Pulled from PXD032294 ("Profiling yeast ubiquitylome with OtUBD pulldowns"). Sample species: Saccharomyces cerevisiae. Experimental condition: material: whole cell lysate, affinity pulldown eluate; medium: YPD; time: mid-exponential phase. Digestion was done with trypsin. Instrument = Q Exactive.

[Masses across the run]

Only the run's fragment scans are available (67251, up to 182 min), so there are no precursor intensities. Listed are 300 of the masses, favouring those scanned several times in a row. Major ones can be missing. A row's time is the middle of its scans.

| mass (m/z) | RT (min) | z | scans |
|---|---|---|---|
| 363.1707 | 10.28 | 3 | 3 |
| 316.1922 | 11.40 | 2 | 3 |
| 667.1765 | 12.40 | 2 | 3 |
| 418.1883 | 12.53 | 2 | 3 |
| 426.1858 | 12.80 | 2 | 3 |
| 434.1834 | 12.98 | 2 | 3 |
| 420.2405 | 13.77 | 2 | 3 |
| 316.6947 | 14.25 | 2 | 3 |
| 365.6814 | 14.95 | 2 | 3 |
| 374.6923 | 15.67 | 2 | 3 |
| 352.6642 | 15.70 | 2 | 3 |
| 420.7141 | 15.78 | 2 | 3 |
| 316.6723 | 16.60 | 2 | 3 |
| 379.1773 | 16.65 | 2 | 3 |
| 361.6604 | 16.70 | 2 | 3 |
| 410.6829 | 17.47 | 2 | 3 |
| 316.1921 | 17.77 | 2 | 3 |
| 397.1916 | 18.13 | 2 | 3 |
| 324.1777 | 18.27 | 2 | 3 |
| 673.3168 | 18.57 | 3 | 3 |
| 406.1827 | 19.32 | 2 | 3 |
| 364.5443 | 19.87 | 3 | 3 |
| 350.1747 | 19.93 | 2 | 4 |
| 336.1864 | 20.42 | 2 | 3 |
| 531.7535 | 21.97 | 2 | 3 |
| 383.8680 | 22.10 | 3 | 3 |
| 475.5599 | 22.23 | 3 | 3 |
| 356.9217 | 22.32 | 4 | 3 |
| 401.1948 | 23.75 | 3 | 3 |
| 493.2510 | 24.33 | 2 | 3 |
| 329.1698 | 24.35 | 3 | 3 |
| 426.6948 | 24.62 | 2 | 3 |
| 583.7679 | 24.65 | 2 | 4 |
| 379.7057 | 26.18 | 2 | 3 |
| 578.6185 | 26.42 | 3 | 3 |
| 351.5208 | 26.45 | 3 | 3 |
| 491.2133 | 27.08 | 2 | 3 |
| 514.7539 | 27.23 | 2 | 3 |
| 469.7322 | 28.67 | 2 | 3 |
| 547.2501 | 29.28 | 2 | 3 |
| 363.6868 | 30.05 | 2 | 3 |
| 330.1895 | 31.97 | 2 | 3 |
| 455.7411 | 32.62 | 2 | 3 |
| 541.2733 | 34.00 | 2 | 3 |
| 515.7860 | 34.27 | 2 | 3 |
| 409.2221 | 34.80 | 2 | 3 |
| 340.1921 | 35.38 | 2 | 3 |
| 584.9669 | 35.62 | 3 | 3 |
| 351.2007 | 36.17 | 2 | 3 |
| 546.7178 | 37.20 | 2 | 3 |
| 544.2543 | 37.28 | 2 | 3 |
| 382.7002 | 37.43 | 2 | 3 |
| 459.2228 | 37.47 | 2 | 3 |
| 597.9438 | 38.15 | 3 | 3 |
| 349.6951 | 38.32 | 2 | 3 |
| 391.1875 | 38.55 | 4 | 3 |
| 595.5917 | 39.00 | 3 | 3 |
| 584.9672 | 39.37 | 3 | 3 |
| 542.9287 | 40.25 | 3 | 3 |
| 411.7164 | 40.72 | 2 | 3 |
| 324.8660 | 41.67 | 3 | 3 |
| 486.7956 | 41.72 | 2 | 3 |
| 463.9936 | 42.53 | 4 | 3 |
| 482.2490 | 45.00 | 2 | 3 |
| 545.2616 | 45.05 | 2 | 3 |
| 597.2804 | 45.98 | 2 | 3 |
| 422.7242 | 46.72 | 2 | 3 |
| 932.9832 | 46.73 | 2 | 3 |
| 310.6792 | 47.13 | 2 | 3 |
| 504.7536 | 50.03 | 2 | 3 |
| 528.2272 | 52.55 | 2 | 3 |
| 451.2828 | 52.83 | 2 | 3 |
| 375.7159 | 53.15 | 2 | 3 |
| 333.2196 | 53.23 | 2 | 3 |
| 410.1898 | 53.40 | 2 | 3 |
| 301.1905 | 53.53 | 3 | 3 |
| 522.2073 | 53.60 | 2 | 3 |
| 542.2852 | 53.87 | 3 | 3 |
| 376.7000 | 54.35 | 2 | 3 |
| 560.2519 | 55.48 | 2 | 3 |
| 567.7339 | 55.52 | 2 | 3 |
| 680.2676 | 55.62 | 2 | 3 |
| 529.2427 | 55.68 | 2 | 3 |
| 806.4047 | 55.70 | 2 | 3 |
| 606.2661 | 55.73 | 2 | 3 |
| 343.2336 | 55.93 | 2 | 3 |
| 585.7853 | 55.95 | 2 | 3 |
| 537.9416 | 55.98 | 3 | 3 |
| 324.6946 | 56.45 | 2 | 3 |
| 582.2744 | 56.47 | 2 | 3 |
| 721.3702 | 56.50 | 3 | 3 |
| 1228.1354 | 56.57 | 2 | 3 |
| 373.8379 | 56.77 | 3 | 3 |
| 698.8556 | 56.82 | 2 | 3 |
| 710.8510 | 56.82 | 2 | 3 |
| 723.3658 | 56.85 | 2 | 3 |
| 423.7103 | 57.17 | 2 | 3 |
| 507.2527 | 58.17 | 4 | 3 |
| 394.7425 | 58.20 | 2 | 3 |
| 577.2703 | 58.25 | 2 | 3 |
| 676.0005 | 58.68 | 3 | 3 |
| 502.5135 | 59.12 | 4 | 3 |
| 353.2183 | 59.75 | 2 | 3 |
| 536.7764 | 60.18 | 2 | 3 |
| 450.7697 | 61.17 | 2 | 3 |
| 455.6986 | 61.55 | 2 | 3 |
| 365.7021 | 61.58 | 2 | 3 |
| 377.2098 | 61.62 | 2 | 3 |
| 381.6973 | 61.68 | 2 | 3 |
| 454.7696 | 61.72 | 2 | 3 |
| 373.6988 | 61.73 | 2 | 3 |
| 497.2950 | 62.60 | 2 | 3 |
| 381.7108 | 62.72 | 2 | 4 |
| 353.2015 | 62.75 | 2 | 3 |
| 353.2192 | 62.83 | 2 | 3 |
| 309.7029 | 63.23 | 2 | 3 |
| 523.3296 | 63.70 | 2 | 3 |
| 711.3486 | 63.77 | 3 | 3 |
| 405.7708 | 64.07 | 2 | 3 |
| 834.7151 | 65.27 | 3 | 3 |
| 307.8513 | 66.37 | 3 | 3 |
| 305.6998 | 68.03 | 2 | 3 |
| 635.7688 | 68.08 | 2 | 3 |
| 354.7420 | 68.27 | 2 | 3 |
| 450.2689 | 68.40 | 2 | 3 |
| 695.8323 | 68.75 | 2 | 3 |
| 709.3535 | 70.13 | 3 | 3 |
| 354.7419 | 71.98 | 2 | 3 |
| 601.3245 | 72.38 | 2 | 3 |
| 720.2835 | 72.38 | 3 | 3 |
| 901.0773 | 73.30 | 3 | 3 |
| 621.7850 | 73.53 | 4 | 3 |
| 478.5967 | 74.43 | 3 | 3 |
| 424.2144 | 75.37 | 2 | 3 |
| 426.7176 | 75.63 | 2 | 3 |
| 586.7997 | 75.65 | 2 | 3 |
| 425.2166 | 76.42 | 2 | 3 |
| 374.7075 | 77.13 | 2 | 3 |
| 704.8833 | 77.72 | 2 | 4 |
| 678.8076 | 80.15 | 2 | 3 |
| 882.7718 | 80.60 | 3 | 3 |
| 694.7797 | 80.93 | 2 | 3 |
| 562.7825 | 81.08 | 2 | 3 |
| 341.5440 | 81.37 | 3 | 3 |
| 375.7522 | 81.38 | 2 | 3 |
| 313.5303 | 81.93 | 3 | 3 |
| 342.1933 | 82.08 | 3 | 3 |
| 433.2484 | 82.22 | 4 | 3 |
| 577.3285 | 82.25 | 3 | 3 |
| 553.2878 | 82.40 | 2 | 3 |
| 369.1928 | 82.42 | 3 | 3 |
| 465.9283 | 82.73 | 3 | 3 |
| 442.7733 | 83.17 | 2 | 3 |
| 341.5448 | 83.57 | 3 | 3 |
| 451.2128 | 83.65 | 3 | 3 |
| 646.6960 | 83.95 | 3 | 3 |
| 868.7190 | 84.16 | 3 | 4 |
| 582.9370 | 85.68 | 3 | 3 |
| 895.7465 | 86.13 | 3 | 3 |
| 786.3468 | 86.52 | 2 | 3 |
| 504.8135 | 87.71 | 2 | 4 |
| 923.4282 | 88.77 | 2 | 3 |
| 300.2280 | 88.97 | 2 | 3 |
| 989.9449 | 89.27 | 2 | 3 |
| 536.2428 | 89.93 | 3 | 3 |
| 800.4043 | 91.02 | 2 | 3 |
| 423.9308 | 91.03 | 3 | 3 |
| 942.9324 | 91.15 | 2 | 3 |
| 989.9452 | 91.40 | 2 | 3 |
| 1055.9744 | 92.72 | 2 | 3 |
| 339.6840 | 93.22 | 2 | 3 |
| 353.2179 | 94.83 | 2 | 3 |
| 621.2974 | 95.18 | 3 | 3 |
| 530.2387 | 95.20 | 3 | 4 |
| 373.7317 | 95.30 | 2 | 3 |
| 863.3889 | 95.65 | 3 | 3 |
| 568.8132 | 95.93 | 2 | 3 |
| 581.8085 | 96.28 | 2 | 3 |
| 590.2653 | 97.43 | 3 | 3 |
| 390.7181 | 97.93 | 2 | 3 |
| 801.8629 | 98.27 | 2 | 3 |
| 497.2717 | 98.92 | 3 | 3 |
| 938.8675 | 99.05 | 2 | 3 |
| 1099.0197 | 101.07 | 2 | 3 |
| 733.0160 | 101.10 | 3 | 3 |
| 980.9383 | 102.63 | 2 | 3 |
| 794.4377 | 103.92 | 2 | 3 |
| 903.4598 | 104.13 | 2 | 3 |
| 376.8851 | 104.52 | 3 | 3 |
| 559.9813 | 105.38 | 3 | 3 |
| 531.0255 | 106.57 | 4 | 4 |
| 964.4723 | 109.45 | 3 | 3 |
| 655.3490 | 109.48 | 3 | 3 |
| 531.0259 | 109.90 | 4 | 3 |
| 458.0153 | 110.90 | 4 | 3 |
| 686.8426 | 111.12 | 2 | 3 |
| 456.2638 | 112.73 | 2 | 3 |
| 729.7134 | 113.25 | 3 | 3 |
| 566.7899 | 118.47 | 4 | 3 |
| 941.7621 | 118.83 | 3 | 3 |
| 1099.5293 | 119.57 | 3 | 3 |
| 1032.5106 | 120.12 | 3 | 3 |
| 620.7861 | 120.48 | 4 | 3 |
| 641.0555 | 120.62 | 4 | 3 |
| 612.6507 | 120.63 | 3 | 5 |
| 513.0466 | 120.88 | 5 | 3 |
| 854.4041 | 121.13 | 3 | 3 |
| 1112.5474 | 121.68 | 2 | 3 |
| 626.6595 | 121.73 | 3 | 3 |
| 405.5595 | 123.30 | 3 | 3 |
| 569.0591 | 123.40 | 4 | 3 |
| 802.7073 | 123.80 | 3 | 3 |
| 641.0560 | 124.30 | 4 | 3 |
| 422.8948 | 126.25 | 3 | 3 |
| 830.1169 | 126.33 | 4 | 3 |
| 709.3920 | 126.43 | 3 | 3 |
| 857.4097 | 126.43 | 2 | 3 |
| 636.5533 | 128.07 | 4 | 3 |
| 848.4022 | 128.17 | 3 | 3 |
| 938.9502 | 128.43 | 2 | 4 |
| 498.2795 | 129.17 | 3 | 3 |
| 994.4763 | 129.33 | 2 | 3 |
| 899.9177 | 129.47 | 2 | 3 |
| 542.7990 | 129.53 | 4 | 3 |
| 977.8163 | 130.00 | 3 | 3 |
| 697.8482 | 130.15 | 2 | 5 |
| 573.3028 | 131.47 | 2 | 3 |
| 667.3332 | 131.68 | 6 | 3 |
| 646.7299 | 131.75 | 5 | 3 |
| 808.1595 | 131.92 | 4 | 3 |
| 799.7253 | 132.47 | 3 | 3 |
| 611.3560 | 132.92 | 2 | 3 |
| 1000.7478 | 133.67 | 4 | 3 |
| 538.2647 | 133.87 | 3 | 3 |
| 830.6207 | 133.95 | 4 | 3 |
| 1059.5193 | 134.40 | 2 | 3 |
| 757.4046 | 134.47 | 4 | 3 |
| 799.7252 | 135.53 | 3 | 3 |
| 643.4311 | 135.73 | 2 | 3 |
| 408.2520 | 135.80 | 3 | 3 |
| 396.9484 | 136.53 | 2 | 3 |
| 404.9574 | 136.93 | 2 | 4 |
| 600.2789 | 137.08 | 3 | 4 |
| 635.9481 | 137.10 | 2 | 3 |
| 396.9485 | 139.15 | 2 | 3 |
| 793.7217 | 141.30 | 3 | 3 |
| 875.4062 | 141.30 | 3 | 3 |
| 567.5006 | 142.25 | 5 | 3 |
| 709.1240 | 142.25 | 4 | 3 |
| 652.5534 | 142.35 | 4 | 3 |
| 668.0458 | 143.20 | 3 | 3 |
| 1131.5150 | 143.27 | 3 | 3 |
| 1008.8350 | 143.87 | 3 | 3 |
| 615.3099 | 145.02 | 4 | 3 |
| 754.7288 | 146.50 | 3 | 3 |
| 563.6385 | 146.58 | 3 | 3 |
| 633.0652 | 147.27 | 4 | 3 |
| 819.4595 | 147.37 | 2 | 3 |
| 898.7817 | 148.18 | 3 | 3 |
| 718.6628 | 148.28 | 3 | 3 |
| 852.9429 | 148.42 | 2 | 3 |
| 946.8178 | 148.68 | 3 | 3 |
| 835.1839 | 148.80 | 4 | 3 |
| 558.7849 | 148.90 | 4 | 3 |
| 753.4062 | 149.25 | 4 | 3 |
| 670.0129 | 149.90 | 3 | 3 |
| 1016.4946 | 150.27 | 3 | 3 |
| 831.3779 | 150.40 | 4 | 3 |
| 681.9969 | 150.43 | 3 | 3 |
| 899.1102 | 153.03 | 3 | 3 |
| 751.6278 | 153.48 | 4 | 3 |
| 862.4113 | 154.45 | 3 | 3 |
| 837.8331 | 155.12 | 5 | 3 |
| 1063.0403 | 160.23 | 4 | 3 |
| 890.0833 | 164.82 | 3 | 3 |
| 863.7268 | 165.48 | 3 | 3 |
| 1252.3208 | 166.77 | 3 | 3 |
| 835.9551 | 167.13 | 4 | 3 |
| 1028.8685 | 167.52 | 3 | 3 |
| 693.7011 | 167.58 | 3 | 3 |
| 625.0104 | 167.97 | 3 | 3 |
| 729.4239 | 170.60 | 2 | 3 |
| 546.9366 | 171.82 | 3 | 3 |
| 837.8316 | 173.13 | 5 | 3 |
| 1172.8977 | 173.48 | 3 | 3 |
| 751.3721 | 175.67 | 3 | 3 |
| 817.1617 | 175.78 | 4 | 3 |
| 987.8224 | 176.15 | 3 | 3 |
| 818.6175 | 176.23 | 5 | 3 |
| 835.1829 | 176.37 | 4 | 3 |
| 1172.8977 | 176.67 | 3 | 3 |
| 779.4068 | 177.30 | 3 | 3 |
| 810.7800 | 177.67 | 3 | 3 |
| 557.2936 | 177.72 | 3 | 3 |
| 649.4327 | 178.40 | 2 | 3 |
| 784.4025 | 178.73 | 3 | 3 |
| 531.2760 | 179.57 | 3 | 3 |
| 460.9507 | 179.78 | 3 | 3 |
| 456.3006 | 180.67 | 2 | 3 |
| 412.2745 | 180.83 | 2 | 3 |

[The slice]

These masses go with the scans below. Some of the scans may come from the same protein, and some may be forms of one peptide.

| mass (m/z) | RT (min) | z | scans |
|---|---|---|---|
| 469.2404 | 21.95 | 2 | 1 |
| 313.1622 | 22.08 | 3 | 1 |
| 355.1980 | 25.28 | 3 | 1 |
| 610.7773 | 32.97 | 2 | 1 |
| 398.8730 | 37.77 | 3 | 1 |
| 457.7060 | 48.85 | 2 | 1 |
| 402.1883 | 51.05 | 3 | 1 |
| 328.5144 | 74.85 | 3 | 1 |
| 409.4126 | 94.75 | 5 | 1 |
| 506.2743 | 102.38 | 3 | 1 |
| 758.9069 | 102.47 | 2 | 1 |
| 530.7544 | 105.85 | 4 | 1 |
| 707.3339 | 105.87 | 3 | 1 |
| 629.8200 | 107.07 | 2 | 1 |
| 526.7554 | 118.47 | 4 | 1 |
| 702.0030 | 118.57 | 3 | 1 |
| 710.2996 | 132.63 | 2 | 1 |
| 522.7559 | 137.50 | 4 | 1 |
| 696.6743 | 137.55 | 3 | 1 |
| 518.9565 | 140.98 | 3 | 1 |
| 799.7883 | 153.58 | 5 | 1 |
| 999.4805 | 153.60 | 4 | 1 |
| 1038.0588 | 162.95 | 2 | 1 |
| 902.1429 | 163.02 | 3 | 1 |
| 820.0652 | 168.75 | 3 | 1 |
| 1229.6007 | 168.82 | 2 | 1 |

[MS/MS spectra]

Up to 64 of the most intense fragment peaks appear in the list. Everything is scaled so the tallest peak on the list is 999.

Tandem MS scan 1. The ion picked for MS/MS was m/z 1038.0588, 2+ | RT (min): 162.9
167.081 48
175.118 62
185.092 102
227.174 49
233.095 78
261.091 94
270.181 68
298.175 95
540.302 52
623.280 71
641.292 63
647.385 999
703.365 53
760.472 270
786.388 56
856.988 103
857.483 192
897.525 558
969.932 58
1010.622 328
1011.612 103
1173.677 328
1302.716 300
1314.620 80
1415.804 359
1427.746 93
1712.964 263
Peak assignments:
| m/z | ion |
|---|---|
| 175.118 | y1 +R |
| 647.385 | y5 |
| 760.472 | y6 +I |
| 897.525 | y7 +H |
| 1010.622 | y8 +L |
| 1173.677 | y9 +Y |
| 1302.716 | y10 +E |
| 1415.804 | y11 +L |
| 1712.964 | y14 +PSI |
| 856.988 | y14(2+) |
| 261.091 | b2 +EM |
| 1314.620 | b11 |
| 641.292 | b6-H2O |
| 233.095 | a2 |
| 167.081 | internal PS-H2O |
| 185.092 | internal PS |
| 227.174 | internal IL |
| 298.175 | internal PSI |
| 540.302 | internal PSILE |
| 703.365 | internal PSILEY |
| 857.483 | y14(2+) isotope |
Candidate: EMTPSILEYLHIPVIYR selected as M+1, probability 0.99

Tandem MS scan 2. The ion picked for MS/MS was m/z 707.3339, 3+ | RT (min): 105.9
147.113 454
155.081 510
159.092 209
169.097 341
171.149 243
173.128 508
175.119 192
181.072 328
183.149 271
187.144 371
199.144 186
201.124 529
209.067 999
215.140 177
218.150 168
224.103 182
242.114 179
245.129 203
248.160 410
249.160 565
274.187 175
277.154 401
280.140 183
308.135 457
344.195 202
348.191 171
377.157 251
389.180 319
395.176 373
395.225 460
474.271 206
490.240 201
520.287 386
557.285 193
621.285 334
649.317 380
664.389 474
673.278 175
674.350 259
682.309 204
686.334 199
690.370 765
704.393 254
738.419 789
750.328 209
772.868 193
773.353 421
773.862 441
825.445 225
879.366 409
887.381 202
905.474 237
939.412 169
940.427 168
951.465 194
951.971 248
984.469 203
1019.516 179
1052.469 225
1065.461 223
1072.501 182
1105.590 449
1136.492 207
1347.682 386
Peak assignments:
| m/z | ion |
|---|---|
| 147.113 | y1 +K |
| 248.160 | y2 +T |
| 395.225 | y3 +F |
| 738.419 | y6 +PFV |
| 155.081 | b2 +GP |
| 242.114 | b3 +S |
| 224.103 | b3-H2O |
Candidate: GPSSDSM(ox)HLGHM(ox)IPFVFTK, probability 0.90

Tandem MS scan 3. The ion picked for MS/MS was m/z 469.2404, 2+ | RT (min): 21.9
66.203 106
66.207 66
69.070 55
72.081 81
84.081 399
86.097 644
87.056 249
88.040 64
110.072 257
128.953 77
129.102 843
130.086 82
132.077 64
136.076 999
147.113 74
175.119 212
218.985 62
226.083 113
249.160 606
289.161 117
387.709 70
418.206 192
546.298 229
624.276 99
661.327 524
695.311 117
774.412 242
Peak assignments:
| m/z | ion |
|---|---|
| 175.119 | y1 +R |
| 289.161 | y2 +N |
| 418.206 | y3 +E |
| 546.298 | y4 +K |
| 661.327 | y5 +D |
| 774.412 | y6 +L |
| 387.709 | y6(2+) |
| 249.160 | a2 |
| 84.081 | immonium K-NH3 |
| 86.097 | immonium L/I |
| 87.056 | immonium N |
| 88.040 | immonium D |
| 136.076 | immonium Y |
Candidate: YLDKENR, probability 0.99

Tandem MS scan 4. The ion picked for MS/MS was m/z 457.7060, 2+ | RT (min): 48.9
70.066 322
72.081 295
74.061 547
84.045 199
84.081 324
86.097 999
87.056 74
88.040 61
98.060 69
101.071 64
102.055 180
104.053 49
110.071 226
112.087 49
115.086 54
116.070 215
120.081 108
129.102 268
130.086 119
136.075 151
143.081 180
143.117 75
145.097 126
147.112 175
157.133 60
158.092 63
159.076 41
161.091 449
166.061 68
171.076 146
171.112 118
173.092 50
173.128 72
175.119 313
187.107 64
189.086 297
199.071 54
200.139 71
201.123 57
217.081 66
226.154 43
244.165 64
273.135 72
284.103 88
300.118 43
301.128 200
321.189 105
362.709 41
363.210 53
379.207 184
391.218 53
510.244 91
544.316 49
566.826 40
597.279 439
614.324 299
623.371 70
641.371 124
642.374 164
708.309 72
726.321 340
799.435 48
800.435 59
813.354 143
Peak assignments:
| m/z | ion |
|---|---|
| 175.119 | y1 +R |
| 379.207 | y3 +GF |
| 510.244 | y4 +M |
| 597.279 | y5 +S |
| 726.321 | y6 +E |
| 813.354 | y7 +S |
| 189.086 | b2 +TS |
| 158.092 | y1-NH3 |
| 708.309 | y6-H2O |
| 171.076 | b2-H2O |
| 300.118 | b3-H2O |
| 74.061 | a1 |
| 161.091 | a2 |
| 84.045 | immonium E-H2O |
| 102.055 | immonium E |
| 104.053 | immonium M |
| 112.087 | immonium R-NH3 |
| 120.081 | immonium F |
Candidate: TSESMGFR, probability 0.99

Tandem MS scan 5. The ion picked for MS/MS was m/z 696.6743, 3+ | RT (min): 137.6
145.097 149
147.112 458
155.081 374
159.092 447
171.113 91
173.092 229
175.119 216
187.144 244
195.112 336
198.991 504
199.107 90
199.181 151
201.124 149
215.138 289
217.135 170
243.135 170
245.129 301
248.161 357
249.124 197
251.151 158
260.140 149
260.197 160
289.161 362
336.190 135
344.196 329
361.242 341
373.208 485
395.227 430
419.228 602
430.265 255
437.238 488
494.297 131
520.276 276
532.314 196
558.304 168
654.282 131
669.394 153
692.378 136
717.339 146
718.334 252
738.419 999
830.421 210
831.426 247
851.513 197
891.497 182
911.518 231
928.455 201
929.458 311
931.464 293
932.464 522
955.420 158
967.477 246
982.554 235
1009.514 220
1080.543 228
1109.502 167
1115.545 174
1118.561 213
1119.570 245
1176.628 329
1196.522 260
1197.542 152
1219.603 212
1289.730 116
Relative to scan 2, the neutral mass is about 31.98 Da lighter. Recurring here: scan 2's b2, y1, y2, y3 and y6.
Peak assignments:
| m/z | ion |
|---|---|
| 147.112 | y1 +K |
| 248.161 | y2 +T |
| 395.227 | y3 +F |
| 494.297 | y4 +V |
| 738.419 | y6 +PF |
| 851.513 | y7 +I |
| 982.554 | y8 +M |
| 1176.628 | y10 +GH |
| 1289.730 | y11 +L |
| 967.477 | y17(2+) |
| 155.081 | b2 +GP |
| 344.196 | internal PFV |
Candidate: GPSSDSMHLGHMIPFVFTK, probability 0.99
Looks chimeric with: KKDTPVIEVADNFIFPEK, charge 3, m/z 697.38; its peaks: y3 373.208, y4 520.276, b6 669.394, b8 911.518, y9 1080.543

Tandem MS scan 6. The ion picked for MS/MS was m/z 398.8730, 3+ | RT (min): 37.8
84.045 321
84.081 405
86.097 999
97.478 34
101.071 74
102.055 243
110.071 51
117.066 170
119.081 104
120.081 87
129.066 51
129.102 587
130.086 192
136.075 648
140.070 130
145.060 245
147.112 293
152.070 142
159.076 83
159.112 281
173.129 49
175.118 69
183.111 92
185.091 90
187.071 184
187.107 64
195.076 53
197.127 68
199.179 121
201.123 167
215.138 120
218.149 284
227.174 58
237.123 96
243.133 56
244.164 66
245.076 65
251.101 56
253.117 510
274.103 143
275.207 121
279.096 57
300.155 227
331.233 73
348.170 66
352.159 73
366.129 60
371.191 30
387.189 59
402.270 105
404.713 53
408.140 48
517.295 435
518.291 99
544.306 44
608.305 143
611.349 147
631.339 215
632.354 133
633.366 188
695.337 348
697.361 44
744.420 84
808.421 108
Peak assignments:
| m/z | ion |
|---|---|
| 147.112 | y1 +K |
| 275.207 | y2 +K |
| 608.305 | y5 +GEM(ox) |
| 695.337 | y6 +S |
| 348.170 | y6(2+) |
| 808.421 | y7 +L |
| 404.713 | y7(2+) |
| 145.060 | b2 +SG |
| 274.103 | b3 +E |
| 387.189 | b4 +L |
| 129.102 | y1-H2O |
| 130.086 | y1-NH3 |
| 544.306 | y5-CH4SO |
| 631.339 | y6-CH4SO |
| 744.420 | y7-CH4SO |
| 117.066 | a2 |
| 300.155 | internal GEL |
| 84.045 | immonium E-H2O |
| 84.081 | immonium K-NH3 |
| 86.097 | immonium L/I |
| 102.055 | immonium E |
Candidate: SGELLSGEM(ox)KK, probability 0.99

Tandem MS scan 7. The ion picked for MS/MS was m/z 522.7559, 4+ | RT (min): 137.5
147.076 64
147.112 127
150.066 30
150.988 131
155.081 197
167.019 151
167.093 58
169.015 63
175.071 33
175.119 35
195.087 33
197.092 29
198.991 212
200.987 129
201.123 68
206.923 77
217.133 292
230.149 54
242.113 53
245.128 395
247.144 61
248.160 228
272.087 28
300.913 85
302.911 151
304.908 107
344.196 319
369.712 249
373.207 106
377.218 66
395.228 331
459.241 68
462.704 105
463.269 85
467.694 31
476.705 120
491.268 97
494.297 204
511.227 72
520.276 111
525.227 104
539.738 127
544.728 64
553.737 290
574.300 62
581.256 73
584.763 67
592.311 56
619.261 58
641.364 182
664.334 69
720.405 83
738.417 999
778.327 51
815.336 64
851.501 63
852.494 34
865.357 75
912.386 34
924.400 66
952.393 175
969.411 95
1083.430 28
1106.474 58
The same neutral mass as scan 5, in a different charge state and at about the same time. The peaks in common include scan 5's b2, y1, y2, y3, y4, y6 and y7.
Peak assignments:
| m/z | ion |
|---|---|
| 147.112 | y1 +K |
| 248.160 | y2 +T |
| 395.228 | y3 +F |
| 494.297 | y4 +V |
| 641.364 | y5 +F |
| 738.417 | y6 +P |
| 369.712 | y6(2+) |
| 851.501 | y7 +I |
| 155.081 | b2 +GP |
| 242.113 | b3 +S |
| 912.386 | b9 |
| 969.411 | b10 +G |
| 1106.474 | b11 +H |
| 553.737 | b11(2+) |
| 619.261 | b12(2+) +M |
| 230.149 | y2-H2O |
| 377.218 | y3-H2O |
| 720.405 | y6-H2O |
| 544.728 | b11-H2O(2+) |
| 147.076 | internal SS-CO |
| 167.093 | internal GH-CO |
| 175.071 | internal SS |
| 195.087 | internal GH |
| 217.133 | internal PF-CO |
| 245.128 | internal PF |
| 247.144 | internal FV |
| 344.196 | internal PFV |
| 491.268 | internal PFVF |
| 592.311 | internal PFVFT |
Candidate: GPSSDSMHLGHMIPFVFTK, probability 0.99

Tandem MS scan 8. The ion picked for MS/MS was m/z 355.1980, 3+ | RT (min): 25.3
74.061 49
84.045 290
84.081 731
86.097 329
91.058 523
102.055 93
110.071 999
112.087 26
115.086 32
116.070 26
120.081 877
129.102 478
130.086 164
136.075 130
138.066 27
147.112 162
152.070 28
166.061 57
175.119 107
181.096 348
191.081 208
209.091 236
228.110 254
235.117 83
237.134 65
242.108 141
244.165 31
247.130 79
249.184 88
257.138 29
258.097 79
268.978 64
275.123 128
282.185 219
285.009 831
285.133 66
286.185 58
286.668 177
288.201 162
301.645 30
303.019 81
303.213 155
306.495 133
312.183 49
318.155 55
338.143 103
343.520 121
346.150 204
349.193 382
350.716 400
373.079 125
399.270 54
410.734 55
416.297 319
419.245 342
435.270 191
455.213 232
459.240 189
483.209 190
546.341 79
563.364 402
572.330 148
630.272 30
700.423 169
Peak assignments:
| m/z | ion |
|---|---|
| 147.112 | y1 +K |
| 74.061 | y1(2+) |
| 303.213 | y2 +R |
| 416.297 | y3 +L |
| 563.364 | y4 +F |
| 282.185 | y4(2+) |
| 700.423 | y5 +H |
| 350.716 | y5(2+) |
| 419.245 | y6(2+) +H |
| 312.183 | y7(3+) +P |
| 459.240 | b7(2+) |
| 129.102 | y1-H2O |
| 130.086 | y1-NH3 |
| 286.185 | y2-NH3 |
| 399.270 | y3-NH3 |
| 546.341 | y4-NH3 |
| 410.734 | y6-NH3(2+) |
| 209.091 | b2-H2O |
| 346.150 | b3-H2O |
| 483.209 | b4-H2O |
| 242.108 | b4-H2O(2+) |
| 630.272 | b5-H2O |
| 102.055 | a1 |
| 349.193 | precursor-H2O(3+) |
| 235.117 | internal PH |
| 247.130 | internal HH-CO |
| 257.138 | internal HF-CO |
| 275.123 | internal HH |
| 285.133 | internal HF |
| 84.045 | immonium E-H2O |
| 84.081 | immonium K-NH3 |
| 86.097 | immonium L/I |
| 110.071 | immonium H |
| 112.087 | immonium R-NH3 |
| 120.081 | immonium F |
Candidate: EPHHFLRK, probability 0.99

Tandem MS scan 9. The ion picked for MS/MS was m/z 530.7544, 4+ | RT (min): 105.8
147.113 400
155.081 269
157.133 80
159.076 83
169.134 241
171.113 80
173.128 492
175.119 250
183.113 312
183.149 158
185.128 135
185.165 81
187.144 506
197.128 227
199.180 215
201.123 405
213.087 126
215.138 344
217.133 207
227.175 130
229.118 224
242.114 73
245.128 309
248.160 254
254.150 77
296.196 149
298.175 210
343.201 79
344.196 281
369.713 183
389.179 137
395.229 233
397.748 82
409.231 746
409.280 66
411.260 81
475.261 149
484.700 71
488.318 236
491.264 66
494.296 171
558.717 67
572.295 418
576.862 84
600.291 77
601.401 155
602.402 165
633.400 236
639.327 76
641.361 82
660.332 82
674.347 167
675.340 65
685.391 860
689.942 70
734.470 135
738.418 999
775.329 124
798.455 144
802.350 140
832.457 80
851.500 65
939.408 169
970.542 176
Same neutral mass as scan 2, in a different charge state and at about the same time. The peaks in common include scan 2's b2, b3, y1, y2, y3 and y6.
Peak assignments:
| m/z | ion |
|---|---|
| 147.113 | y1 +K |
| 248.160 | y2 +T |
| 395.229 | y3 +F |
| 494.296 | y4 +V |
| 641.361 | y5 +F |
| 738.418 | y6 +P |
| 369.713 | y6(2+) |
| 851.500 | y7 +I |
| 155.081 | b2 +GP |
| 242.114 | b3 +S |
| 491.264 | y8-NH3(2+) |
| 344.196 | internal PFV |
Candidate: GPSSDSM(ox)HLGHM(ox)IPFVFTK, probability 0.99

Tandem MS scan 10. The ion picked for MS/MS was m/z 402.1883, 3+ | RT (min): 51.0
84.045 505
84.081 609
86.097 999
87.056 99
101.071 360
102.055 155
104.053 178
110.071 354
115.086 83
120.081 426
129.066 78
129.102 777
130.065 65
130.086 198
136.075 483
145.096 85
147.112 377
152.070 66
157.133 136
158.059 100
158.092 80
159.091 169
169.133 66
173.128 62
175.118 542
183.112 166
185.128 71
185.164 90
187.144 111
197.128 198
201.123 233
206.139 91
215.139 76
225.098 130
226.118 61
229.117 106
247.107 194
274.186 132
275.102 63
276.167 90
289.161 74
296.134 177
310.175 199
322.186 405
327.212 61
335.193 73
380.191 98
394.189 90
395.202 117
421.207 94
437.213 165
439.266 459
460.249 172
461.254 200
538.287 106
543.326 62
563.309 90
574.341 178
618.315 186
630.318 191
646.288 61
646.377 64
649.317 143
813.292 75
Peak assignments:
| m/z | ion |
|---|---|
| 175.118 | y1 +R |
| 322.186 | y2 +F |
| 437.213 | y3 +D |
| 225.098 | b2 +SH |
| 296.134 | b3 +A |
| 395.202 | b4 +V |
| 158.092 | y1-NH3 |
| 84.045 | immonium Q-NH3 |
| 87.056 | immonium N |
| 101.071 | immonium Q |
| 104.053 | immonium M |
| 110.071 | immonium H |
| 120.081 | immonium F |
Candidate: SHAVQNMDFR, probability 0.99

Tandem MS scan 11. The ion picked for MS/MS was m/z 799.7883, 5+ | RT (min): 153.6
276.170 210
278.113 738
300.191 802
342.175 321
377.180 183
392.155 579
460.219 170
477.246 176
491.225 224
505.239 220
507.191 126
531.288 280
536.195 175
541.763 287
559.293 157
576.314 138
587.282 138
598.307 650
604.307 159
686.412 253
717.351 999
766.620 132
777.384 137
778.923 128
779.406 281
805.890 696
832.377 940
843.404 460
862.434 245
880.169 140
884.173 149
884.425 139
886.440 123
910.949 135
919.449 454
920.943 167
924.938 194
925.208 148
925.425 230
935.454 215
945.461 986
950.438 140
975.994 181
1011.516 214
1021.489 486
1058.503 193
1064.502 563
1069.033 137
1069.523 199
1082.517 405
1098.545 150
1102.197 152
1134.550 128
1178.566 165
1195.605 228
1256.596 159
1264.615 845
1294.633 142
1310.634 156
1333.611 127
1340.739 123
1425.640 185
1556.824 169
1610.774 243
Peak assignments:
| m/z | ion |
|---|---|
| 531.288 | y4 |
| 717.351 | y6 +GE |
| 832.377 | y7 +D |
| 945.461 | y8 +L |
| 1082.517 | y9 +H |
| 541.763 | y9(2+) |
| 1195.605 | y10 +L |
| 598.307 | y10(2+) |
| 1310.634 | y11 +D |
| 777.384 | y13(2+) +KD |
| 1610.774 | y14 +G |
| 805.890 | y14(2+) |
| 862.434 | y15(2+) +I |
| 919.449 | y16(2+) +N |
| 975.994 | y17(2+) +L |
| 1011.516 | y18(2+) +A |
| 1069.033 | y19(2+) +D |
| 1134.550 | y20(2+) +M |
| 1264.615 | y22(2+) +PY |
| 843.404 | y22(3+) |
| 1021.489 | y27(3+) |
| 1064.502 | y28(3+) +E |
| 1102.197 | y29(3+) +I |
| 300.191 | b3 +SIV |
| 910.949 | y16-NH3(2+) |
| 559.293 | b5-H2O |
| 276.170 | internal FK |
| 278.113 | internal YN |
| 342.175 | internal NNI |
| 377.180 | internal VYN |
| 392.155 | internal YNN |
| 491.225 | internal VYNN |
| 505.239 | internal YNNI |
| 507.191 | internal PYMD |
Candidate: SIVYNNIEGSDFKPYMDALNIGKDDLHLDGELQDR, probability 0.99

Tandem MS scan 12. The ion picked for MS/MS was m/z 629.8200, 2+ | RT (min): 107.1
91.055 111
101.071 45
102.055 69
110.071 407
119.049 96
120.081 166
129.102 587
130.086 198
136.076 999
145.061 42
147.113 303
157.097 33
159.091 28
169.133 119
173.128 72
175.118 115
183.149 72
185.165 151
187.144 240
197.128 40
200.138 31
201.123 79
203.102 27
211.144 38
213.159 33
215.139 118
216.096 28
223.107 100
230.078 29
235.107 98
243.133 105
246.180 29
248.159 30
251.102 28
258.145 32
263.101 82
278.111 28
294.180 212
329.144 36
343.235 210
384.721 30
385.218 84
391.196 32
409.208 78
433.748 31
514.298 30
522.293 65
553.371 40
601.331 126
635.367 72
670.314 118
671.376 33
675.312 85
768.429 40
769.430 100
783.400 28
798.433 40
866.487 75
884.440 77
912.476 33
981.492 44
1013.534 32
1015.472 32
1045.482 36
Peak assignments:
| m/z | ion |
|---|---|
| 147.113 | y1 +K |
| 294.180 | y2 +F |
| 409.208 | y3 +D |
| 522.293 | y4 +I |
| 635.367 | y5 +I |
| 798.433 | y6 +Y |
| 912.476 | y7 +N |
| 1013.534 | y8 +T |
| 145.061 | b2 +SG |
| 129.102 | y1-H2O |
| 130.086 | y1-NH3 |
| 391.196 | y3-H2O |
| 329.144 | b4-H2O |
| 120.081 | immonium F |
| 136.076 | immonium Y |
Candidate: SGTTNYIIDFK, probability 0.99

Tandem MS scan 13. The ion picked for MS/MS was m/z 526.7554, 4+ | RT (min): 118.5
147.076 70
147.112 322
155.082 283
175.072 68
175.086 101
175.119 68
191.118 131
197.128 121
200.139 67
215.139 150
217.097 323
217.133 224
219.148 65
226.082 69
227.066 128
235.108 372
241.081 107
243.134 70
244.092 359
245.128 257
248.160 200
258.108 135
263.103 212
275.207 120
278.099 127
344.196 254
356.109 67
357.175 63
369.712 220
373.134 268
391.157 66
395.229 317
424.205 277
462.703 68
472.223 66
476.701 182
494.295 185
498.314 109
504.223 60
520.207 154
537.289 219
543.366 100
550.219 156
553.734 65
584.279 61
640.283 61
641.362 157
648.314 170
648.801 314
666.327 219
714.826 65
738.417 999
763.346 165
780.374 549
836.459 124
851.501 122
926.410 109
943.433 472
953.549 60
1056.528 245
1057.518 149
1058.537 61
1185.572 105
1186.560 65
Compared with scan 2, the neutral mass is about 15.99 Da lighter. Recurring here: scan 2's b2, y1, y2, y3 and y6.
Peak assignments:
| m/z | ion |
|---|---|
| 147.112 | y1 +K |
| 248.160 | y2 +T |
| 395.229 | y3 +F |
| 494.295 | y4 +V |
| 641.362 | y5 +F |
| 738.417 | y6 +P |
| 369.712 | y6(2+) |
| 851.501 | y7 +I |
| 155.082 | b2 +GP |
| 553.734 | b11(2+) |
| 344.196 | internal PFV |
Candidate: GPSSDSMHLGHM(ox)IPFVFTK, probability 0.85; alternatively GPSSDSM(ox)HLGHMIPFVFTK, probability 0.10
These differ only in where the modification sits.
Looks chimeric with: FDQELYNELC(mmts)KK, charge 3, m/z 525.91; its peaks: b2 263.103, y2 275.207, b3 391.157, y3 424.205, y4 537.289, y5 666.327, y6 780.374, y7 943.433

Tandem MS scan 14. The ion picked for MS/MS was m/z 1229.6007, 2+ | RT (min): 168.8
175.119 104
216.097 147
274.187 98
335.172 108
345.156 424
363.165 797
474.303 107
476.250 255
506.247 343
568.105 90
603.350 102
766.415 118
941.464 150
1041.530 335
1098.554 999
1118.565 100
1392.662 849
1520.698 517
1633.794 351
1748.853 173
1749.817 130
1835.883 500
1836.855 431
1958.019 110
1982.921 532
Peak assignments:
| m/z | ion |
|---|---|
| 175.119 | y1 +R |
| 274.187 | y2 +V |
| 474.303 | y4 +TV |
| 603.350 | y5 +E |
| 766.415 | y6 +Y |
| 1041.530 | y9 +GAF |
| 1098.554 | y10 +G |
| 1392.662 | y12 +YM |
| 1520.698 | y13 +Q |
| 1633.794 | y14 +L |
| 1748.853 | y15 +D |
| 1835.883 | y16 +S |
| 1982.921 | y17 +F |
| 216.097 | b2 +NT |
| 363.165 | b3 +F |
| 476.250 | b4 +I |
| 345.156 | b3-H2O |
| 335.172 | a3 |
Candidate: NTFIFSDLQYMGGAFYETVVR, probability 0.90

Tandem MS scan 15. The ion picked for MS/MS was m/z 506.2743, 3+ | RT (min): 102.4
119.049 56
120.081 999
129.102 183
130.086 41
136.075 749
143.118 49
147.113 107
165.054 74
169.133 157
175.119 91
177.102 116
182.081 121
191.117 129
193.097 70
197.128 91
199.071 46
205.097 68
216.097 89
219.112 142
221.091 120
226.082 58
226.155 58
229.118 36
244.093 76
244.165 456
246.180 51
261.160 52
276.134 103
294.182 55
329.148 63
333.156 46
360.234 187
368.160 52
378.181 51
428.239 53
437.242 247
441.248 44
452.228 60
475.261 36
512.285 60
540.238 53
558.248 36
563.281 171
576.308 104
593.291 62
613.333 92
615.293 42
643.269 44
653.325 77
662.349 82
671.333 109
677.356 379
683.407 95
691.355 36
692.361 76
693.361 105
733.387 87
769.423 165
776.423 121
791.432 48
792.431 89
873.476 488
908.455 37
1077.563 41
Peak assignments:
| m/z | ion |
|---|---|
| 147.113 | y1 +K |
| 244.165 | y2 +P |
| 563.281 | y5 +GFD |
| 662.349 | y6 +V |
| 733.387 | y7 +A |
| 244.093 | b2 +EN |
| 558.248 | b5 +AKD |
| 671.333 | b6 +I |
| 129.102 | y1-H2O |
| 130.086 | y1-NH3 |
| 226.155 | y2-H2O |
| 226.082 | b2-H2O |
| 540.238 | b5-H2O |
| 653.325 | b6-H2O |
| 216.097 | a2 |
| 120.081 | immonium F |
Candidate: ENAKDIIAVGFDPK, probability 0.90
Looks chimeric with: YGFAGFPVTTDGKR, charge 3, m/z 505.92; its peaks: y1 175.119, b2 221.091, y3 360.234, b3 368.160, y4 475.261, y5 576.308, y6 677.356, y7 776.423, y8 873.476, y10 1077.563

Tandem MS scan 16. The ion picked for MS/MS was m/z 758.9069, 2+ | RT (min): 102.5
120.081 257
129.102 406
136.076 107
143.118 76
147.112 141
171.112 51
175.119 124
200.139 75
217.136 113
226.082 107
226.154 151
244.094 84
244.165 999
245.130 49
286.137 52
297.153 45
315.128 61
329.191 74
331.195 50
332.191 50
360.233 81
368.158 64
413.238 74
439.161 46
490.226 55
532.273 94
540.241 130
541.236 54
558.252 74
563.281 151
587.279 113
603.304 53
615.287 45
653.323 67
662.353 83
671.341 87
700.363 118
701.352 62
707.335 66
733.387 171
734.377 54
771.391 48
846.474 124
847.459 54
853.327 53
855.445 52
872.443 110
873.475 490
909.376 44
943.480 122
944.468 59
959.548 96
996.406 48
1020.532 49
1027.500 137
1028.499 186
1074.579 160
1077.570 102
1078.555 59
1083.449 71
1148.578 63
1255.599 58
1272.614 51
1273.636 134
Same neutral mass as scan 15, at another charge and at about the same time. Shared peaks include that scan's b2, b5, b6, y1, y2, y5, y6 and y7.
Peak assignments:
| m/z | ion |
|---|---|
| 147.112 | y1 +K |
| 244.165 | y2 +P |
| 563.281 | y5 +GFD |
| 662.353 | y6 +V |
| 733.387 | y7 +A |
| 846.474 | y8 +I |
| 959.548 | y9 +I |
| 1074.579 | y10 +D |
| 244.094 | b2 +EN |
| 315.128 | b3 +A |
| 558.252 | b5 +KD |
| 671.341 | b6 +I |
| 855.445 | b8 +IA |
| 1273.636 | b12 |
| 129.102 | y1-H2O |
| 226.154 | y2-H2O |
| 226.082 | b2-H2O |
| 540.241 | b5-H2O |
| 541.236 | b5-NH3 |
| 653.323 | b6-H2O |
| 143.118 | internal AV-CO |
| 171.112 | internal AV |
| 200.139 | internal AK |
| 413.238 | internal DIIA |
| 120.081 | immonium F |
Candidate: ENAKDIIAVGFDPK, probability 0.99

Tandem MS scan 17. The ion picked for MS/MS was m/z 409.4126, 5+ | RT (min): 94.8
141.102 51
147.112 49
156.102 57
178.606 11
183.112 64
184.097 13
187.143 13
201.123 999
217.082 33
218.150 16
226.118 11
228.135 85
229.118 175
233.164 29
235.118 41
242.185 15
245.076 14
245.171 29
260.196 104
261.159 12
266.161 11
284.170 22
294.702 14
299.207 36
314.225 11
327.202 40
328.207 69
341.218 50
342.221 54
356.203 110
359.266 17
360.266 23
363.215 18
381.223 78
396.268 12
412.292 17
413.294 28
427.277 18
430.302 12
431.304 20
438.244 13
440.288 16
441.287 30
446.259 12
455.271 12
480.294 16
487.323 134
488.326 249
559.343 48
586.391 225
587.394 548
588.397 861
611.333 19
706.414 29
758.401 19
Peak assignments:
| m/z | ion |
|---|---|
| 147.112 | y1 +K |
| 284.170 | y2 +H |
| 381.223 | y3 +P |
| 480.294 | y4 +V |
| 611.333 | y5 +M |
| 758.401 | y6 +F |
| 356.203 | b3 +RAQ |
| 178.606 | b3(2+) |
| 455.271 | b4 +V |
| 266.161 | y2-H2O |
| 363.215 | y3-H2O |
| 438.244 | b4-NH3 |
| 328.207 | a3 |
| 427.277 | a4 |
Candidate: RAQVDEETLDKFMVPHK, probability 0.90
Looks chimeric with: IFIIDAK, charge 2, m/z 410.25; its peaks: y2 218.150, b2 261.159, y4 446.259, b4 487.323, y5 559.343, y6 706.414

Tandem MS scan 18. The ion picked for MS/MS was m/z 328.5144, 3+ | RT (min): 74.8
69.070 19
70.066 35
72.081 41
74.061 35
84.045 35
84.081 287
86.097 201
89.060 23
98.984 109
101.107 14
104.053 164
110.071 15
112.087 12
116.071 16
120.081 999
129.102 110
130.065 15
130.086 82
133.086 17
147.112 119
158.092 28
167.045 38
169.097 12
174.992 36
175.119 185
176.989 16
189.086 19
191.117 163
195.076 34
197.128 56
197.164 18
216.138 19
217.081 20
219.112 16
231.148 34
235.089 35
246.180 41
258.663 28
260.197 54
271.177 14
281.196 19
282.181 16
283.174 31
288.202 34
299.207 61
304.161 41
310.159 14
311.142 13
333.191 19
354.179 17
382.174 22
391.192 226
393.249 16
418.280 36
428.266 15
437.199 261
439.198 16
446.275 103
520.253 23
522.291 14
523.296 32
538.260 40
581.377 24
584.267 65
Peak assignments:
| m/z | ion |
|---|---|
| 175.119 | y1 +R |
| 304.161 | y2 +E |
| 391.192 | y3 +S |
| 538.260 | y4 +F |
| 299.207 | b3 +KGL |
| 446.275 | b4 +F |
| 158.092 | y1-NH3 |
| 520.253 | y4-H2O |
| 169.097 | b2-NH3 |
| 281.196 | b3-H2O |
| 282.181 | b3-NH3 |
| 428.266 | b4-H2O |
| 101.107 | a1 |
| 418.280 | a4 |
| 189.086 | internal SE-CO |
| 217.081 | internal SE |
| 382.174 | internal FFS |
| 84.045 | immonium E-H2O |
| 84.081 | immonium K-NH3 |
| 86.097 | immonium L/I |
| 112.087 | immonium R-NH3 |
| 120.081 | immonium F |
Candidate: KGLFFSER, probability 0.99

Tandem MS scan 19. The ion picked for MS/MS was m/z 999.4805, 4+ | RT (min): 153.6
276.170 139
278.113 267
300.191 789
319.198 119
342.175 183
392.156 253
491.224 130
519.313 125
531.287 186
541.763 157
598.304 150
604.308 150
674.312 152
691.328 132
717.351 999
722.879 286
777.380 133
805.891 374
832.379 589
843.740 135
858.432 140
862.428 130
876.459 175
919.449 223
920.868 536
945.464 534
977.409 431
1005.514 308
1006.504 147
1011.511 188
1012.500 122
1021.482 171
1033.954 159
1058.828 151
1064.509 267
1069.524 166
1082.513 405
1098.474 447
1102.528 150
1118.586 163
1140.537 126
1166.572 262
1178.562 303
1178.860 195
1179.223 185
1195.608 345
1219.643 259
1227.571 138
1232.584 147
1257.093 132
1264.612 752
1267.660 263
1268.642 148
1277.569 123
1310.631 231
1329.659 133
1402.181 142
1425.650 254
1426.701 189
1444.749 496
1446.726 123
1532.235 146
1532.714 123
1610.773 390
Same neutral mass as scan 11, at another charge and at about the same time. The peaks in common include scan 11's y14, y14(2+), y15(2+), y16(2+), y18(2+), y22(2+), y27(3+) and y28(3+).
Peak assignments:
| m/z | ion |
|---|---|
| 531.287 | y4 |
| 717.351 | y6 +GE |
| 832.379 | y7 +D |
| 945.464 | y8 +L |
| 1082.513 | y9 +H |
| 541.763 | y9(2+) |
| 1195.608 | y10 +L |
| 598.304 | y10(2+) |
| 1310.631 | y11 +D |
| 1425.650 | y12 +D |
| 777.380 | y13(2+) +K |
| 1610.773 | y14 +G |
| 805.891 | y14(2+) |
| 862.428 | y15(2+) +I |
| 919.449 | y16(2+) +N |
| 1011.511 | y18(2+) +AL |
| 1264.612 | y22(2+) |
| 1402.181 | y24(2+) +FK |
| 1021.482 | y27(3+) +GSD |
| 1064.509 | y28(3+) +E |
| 1232.584 | y32(3+) |
| 300.191 | b3 +SIV |
| 691.328 | b6 +YNN |
| 1178.562 | y10-NH3 |
| 674.312 | b6-NH3 |
| 276.170 | internal FK |
| 278.113 | internal YN |
| 342.175 | internal NNI |
| 392.156 | internal YNN |
| 491.224 | internal VYNN |
Candidate: SIVYNNIEGSDFKPYMDALNIGKDDLHLDGELQDR, probability 0.99

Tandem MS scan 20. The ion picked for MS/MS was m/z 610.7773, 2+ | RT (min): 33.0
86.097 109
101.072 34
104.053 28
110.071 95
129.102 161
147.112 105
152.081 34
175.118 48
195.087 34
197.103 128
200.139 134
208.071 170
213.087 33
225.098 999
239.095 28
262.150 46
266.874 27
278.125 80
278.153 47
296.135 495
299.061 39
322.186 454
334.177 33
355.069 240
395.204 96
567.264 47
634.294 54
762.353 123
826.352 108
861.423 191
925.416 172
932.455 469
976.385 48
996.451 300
Compared with scan 10, this peptide measures about 16.00 Da heavier. Shared peaks include scan 10's b2, b3, b4, y1 and y2.
Peak assignments:
| m/z | ion |
|---|---|
| 175.118 | y1 +R |
| 322.186 | y2 +F |
| 826.352 | y6 |
| 925.416 | y7 +V |
| 996.451 | y8 +A |
| 567.264 | y9(2+) +H |
| 225.098 | b2 +SH |
| 296.135 | b3 +A |
| 395.204 | b4 +V |
| 634.294 | y5-CH4SO |
| 762.353 | y6-CH4SO |
| 861.423 | y7-CH4SO |
| 932.455 | y8-CH4SO |
| 278.125 | b3-H2O |
| 197.103 | a2 |
| 101.072 | immonium Q |
| 104.053 | immonium M |
| 110.071 | immonium H |
Candidate: SHAVQNM(ox)DFR, probability 0.99

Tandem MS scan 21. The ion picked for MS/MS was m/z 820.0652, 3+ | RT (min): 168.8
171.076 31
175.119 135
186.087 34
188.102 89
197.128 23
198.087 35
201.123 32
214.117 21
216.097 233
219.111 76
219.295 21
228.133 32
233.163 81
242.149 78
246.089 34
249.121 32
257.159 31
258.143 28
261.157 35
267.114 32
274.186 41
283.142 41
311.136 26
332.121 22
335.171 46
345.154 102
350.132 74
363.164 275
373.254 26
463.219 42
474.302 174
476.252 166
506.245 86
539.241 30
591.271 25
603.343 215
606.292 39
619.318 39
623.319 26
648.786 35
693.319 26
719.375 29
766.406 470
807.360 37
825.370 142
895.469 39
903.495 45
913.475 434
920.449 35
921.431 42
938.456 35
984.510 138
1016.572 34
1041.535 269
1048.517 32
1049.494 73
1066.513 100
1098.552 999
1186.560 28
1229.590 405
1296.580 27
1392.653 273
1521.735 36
Same neutral mass as scan 14, at another charge and at about the same time. Shared peaks include scan 14's y1, y2, y4, y5, y6, y9, y10 and y12.
Peak assignments:
| m/z | ion |
|---|---|
| 175.119 | y1 +R |
| 274.186 | y2 +V |
| 373.254 | y3 +V |
| 474.302 | y4 +T |
| 603.343 | y5 +E |
| 766.406 | y6 +Y |
| 913.475 | y7 +F |
| 984.510 | y8 +A |
| 1041.535 | y9 +G |
| 1098.552 | y10 +G |
| 1392.653 | y12 +YM |
| 1048.517 | y18(2+) |
| 216.097 | b2 +NT |
| 363.164 | b3 +F |
| 476.252 | b4 +I |
| 623.319 | b5 +F |
| 825.370 | b7 +SD |
| 938.456 | b8 +L |
| 1066.513 | b9 +Q |
| 1229.590 | b10 +Y |
| 257.159 | y2-NH3 |
| 895.469 | y7-H2O |
| 198.087 | b2-H2O |
| 345.154 | b3-H2O |
| 606.292 | b5-NH3 |
| 693.319 | b6-NH3 |
| 807.360 | b7-H2O |
| 920.449 | b8-H2O |
| 921.431 | b8-NH3 |
| 1049.494 | b9-NH3 |
| 188.102 | a2 |
| 335.171 | a3 |
| 186.087 | internal GGA |
| 201.123 | internal TV |
| 219.111 | internal AF |
| 233.163 | internal FI-CO |
| 242.149 | internal LQ |
| 246.089 | internal MGG |
| 249.121 | internal TF |
| 261.157 | internal FI |
| 283.142 | internal FY-CO |
| 311.136 | internal FY |
| 332.121 | internal FSD-H2O |
| 350.132 | internal FSD |
| 463.219 | internal IFSD |
Candidate: NTFIFSDLQYMGGAFYETVVR, probability 0.99

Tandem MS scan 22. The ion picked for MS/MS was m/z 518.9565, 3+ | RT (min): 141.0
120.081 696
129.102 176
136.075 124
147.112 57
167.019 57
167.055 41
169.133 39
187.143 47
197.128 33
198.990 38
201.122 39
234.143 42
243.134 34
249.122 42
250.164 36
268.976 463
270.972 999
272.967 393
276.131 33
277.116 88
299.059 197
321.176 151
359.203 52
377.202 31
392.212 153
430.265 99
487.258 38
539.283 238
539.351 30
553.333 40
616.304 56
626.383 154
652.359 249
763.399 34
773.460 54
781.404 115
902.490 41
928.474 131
Peak assignments:
| m/z | ion |
|---|---|
| 147.112 | y1 +K |
| 234.143 | y2 +S |
| 321.176 | y3 +S |
| 392.212 | y4 +A |
| 539.283 | y5 +F |
| 652.359 | y6 +L |
| 781.404 | y7 +E |
| 928.474 | y8 +F |
| 430.265 | b4 |
| 626.383 | b6 +PV |
| 773.460 | b7 +F |
| 902.490 | b8 +E |
| 129.102 | y1-H2O |
| 763.399 | y7-H2O |
| 169.133 | internal PV-CO |
| 197.128 | internal PV |
| 201.122 | internal LS |
| 243.134 | internal EL |
| 249.122 | internal FE-CO |
| 277.116 | internal FE |
| 120.081 | immonium F |
Candidate: TKLSPVFELFASSK selected as M+1, probability 0.99

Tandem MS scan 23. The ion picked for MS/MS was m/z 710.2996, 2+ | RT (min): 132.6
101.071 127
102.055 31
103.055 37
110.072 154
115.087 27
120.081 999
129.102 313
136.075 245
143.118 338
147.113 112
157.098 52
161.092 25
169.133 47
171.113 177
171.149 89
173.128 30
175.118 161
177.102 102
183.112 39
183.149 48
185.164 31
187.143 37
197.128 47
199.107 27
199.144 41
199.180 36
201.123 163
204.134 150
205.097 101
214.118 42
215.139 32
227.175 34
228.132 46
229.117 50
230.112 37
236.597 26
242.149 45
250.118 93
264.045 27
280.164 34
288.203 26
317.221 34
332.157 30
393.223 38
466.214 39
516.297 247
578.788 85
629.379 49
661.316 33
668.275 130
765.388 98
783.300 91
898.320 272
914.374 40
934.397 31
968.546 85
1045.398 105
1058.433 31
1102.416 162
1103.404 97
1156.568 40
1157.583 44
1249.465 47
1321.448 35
Peak assignments:
| m/z | ion |
|---|---|
| 147.113 | y1 +K |
| 204.134 | y2 +G |
| 317.221 | y3 +I |
| 466.214 | y4 +C(mmts) |
| 668.275 | y6 +SD |
| 783.300 | y7 +D |
| 898.320 | y8 +N(deam) |
| 1045.398 | y9 +F |
| 1102.416 | y10 +G |
| 171.113 | b2 +AV |
| 129.102 | y1-H2O |
| 143.118 | a2 |
| 177.102 | internal FG-CO |
| 205.097 | internal FG |
| 120.081 | immonium F |
Candidate: AVFGFN(deam)DSDC(mmts)IGK, probability 0.99

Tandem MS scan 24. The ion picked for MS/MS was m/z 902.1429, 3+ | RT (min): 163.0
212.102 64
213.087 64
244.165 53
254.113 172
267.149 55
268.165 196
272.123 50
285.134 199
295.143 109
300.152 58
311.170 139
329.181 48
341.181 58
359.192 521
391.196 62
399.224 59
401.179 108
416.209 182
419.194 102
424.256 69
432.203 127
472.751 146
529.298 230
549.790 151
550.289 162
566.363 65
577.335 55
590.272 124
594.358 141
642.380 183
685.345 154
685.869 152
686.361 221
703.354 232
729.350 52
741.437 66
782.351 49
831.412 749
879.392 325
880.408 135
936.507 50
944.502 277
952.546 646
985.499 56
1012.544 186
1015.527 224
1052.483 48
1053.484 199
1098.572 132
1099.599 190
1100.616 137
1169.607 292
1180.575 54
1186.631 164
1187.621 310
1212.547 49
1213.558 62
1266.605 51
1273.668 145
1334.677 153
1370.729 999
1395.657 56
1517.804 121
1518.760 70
Peak assignments:
| m/z | ion |
|---|---|
| 359.192 | y3 +PDK |
| 529.298 | y5 +GL |
| 642.380 | y6 +L |
| 741.437 | y7 +V |
| 952.546 | y9 +PN |
| 1099.599 | y10 +F |
| 1186.631 | y11 +S |
| 1273.668 | y12 +S |
| 1370.729 | y13 +P |
| 685.869 | y13(2+) |
| 1517.804 | y14 +F |
| 285.134 | b2 +FH |
| 432.203 | b3 +F |
| 590.272 | b5 +AS |
| 703.354 | b6 +I |
| 831.412 | b7 +Q |
| 416.209 | b7(2+) |
| 944.502 | b8 +I |
| 472.751 | b8(2+) |
| 1015.527 | b9 +A |
| 1187.621 | b11 +TA |
| 1334.677 | b12 +F |
| 1518.760 | b14 +PS |
| 341.181 | y3-H2O |
| 685.345 | b6-H2O |
| 1098.572 | b10-H2O |
| 549.790 | b10-H2O(2+) |
| 550.289 | b10-NH3(2+) |
| 1169.607 | b11-H2O |
| 212.102 | internal PN |
| 213.087 | internal PD |
| 254.113 | internal PSS-H2O |
| 268.165 | internal GLP |
| 272.123 | internal PSS |
| 311.170 | internal PNV |
| 329.181 | internal SIQ |
| 391.196 | internal ATAF |
| 419.194 | internal FPSS |
| 424.256 | internal PNVL |
| 594.358 | internal PNVLGL |
Candidate: FHFASIQIATAFPSSFPNVLGLPDK, probability 0.99

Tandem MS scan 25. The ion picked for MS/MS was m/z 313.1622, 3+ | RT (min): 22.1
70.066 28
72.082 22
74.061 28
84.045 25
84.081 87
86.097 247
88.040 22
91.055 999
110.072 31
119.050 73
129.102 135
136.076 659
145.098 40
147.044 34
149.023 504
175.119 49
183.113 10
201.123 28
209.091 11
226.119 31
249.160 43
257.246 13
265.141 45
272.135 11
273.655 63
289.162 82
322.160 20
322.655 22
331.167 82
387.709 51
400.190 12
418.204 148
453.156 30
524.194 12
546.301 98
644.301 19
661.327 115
The same neutral mass as scan 3, at another charge and at about the same time. The peaks in common include scan 3's y1, y2, y3, y4, y5 and y6(2+).
Peak assignments:
| m/z | ion |
|---|---|
| 175.119 | y1 +R |
| 289.162 | y2 +N |
| 418.204 | y3 +E |
| 546.301 | y4 +K |
| 273.655 | y4(2+) |
| 661.327 | y5 +D |
| 331.167 | y5(2+) |
| 387.709 | y6(2+) +L |
| 272.135 | y2-NH3 |
| 400.190 | y3-H2O |
| 265.141 | y4-NH3(2+) |
| 644.301 | y5-NH3 |
| 322.160 | y5-H2O(2+) |
| 322.655 | y5-NH3(2+) |
| 249.160 | a2 |
| 84.045 | immonium E-H2O |
| 84.081 | immonium K-NH3 |
| 86.097 | immonium L/I |
| 88.040 | immonium D |
| 136.076 | immonium Y |
Candidate: YLDKENR, probability 0.99

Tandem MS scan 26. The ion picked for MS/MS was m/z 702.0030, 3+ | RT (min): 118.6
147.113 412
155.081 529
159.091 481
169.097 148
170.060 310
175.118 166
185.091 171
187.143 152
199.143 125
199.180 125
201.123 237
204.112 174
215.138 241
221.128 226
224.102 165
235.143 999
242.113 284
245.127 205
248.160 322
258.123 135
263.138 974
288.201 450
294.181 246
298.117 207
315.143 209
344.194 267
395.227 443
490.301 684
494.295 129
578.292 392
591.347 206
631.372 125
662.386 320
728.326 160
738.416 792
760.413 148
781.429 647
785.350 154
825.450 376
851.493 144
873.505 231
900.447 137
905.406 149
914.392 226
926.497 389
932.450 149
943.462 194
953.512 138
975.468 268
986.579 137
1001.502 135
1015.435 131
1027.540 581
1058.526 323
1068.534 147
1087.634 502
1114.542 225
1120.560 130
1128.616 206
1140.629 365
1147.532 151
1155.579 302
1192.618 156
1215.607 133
Same neutral mass as scan 13, at another charge and at about the same time. Recurring here: scan 13's b2, y1, y2, y3, y4, y6 and y7.
Peak assignments:
| m/z | ion |
|---|---|
| 147.113 | y1 +K |
| 248.160 | y2 +T |
| 395.227 | y3 +F |
| 494.295 | y4 +V |
| 738.416 | y6 +PF |
| 851.493 | y7 +I |
| 1192.618 | y10 +GHM(ox) |
| 975.468 | y17(2+) |
| 155.081 | b2 +GP |
| 242.113 | b3 +S |
| 1128.616 | y10-CH4SO |
| 943.462 | y17-CH4SO(2+) |
| 224.102 | b3-H2O |
| 344.194 | internal PFV |
Candidate: GPSSDSMHLGHM(ox)IPFVFTK, probability 0.95

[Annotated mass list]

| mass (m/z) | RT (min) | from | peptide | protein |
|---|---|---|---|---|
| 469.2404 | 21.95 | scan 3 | YLDKENR | MTD1 |
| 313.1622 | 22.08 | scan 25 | YLDKENR | MTD1 |
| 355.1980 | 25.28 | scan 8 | EPHHFLRK | WRS1 |
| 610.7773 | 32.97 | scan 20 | SHAVQNM(ox)DFR | YLR413W |
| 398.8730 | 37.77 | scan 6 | SGELLSGEM(ox)KK | WRS1 |
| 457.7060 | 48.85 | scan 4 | TSESMGFR | MTD1 |
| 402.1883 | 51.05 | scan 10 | SHAVQNMDFR | YLR413W |
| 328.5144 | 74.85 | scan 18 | KGLFFSER | WRS1 |
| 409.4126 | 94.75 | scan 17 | RAQVDEETLDKFMVPHK | WRS1 |
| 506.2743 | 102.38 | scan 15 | ENAKDIIAVGFDPK | WRS1 |
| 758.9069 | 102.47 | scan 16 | ENAKDIIAVGFDPK | WRS1 |
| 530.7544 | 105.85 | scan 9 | GPSSDSM(ox)HLGHM(ox)IPFVFTK | WRS1 |
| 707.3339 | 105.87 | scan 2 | GPSSDSM(ox)HLGHM(ox)IPFVFTK | WRS1 |
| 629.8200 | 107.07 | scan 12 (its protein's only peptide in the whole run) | SGTTNYIIDFK | SYT1 (rests on one peptide) |
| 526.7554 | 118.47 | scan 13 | GPSSDSMHLGHM(ox)IPFVFTK (site uncertain) | WRS1 |
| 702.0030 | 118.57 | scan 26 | GPSSDSMHLGHM(ox)IPFVFTK | WRS1 |
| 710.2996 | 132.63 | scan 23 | AVFGFN(deam)DSDC(mmts)IGK | WRS1 |
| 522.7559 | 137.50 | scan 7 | GPSSDSMHLGHMIPFVFTK | WRS1 |
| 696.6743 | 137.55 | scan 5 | GPSSDSMHLGHMIPFVFTK | WRS1 |
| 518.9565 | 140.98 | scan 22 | TKLSPVFELFASSK selected as M+1 | YLR413W |
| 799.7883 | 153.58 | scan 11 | SIVYNNIEGSDFKPYMDALNIGKDDLHLDGELQDR | YLR413W |
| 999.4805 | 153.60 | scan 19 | SIVYNNIEGSDFKPYMDALNIGKDDLHLDGELQDR | YLR413W |
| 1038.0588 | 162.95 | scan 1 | EMTPSILEYLHIPVIYR selected as M+1 | YLR413W |
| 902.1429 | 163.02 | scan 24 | FHFASIQIATAFPSSFPNVLGLPDK | WRS1 |
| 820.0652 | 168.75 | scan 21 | NTFIFSDLQYMGGAFYETVVR | WRS1 |
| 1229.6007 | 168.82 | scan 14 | NTFIFSDLQYMGGAFYETVVR | WRS1 |

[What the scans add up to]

- Scans 1, 10, 11, 19, 20 and 22: 4 peptides of Cell membrane protein YLR413W (YLR413W, Q06689). These scans cover residues 201-214, 440-456 and 477-521 of its 675 residues.
- Scans 2, 5, 6, 7, 8, 9, 13, 14, 15, 16, 17, 18, 21, 23, 24 and 26: 9 peptides of Tryptophan--tRNA ligase, cytoplasmic (WRS1, Q12109). These scans cover residues 74-88, 110-128, 165-199, 211-248, 368-378 and 395-411 of its 432 residues.
- Scans 3, 4 and 25: 2 peptides of Methylenetetrahydrofolate dehydrogenase [NAD(+)] (MTD1, Q02046). These scans cover residues 60-67 and 137-143 of its 320 residues.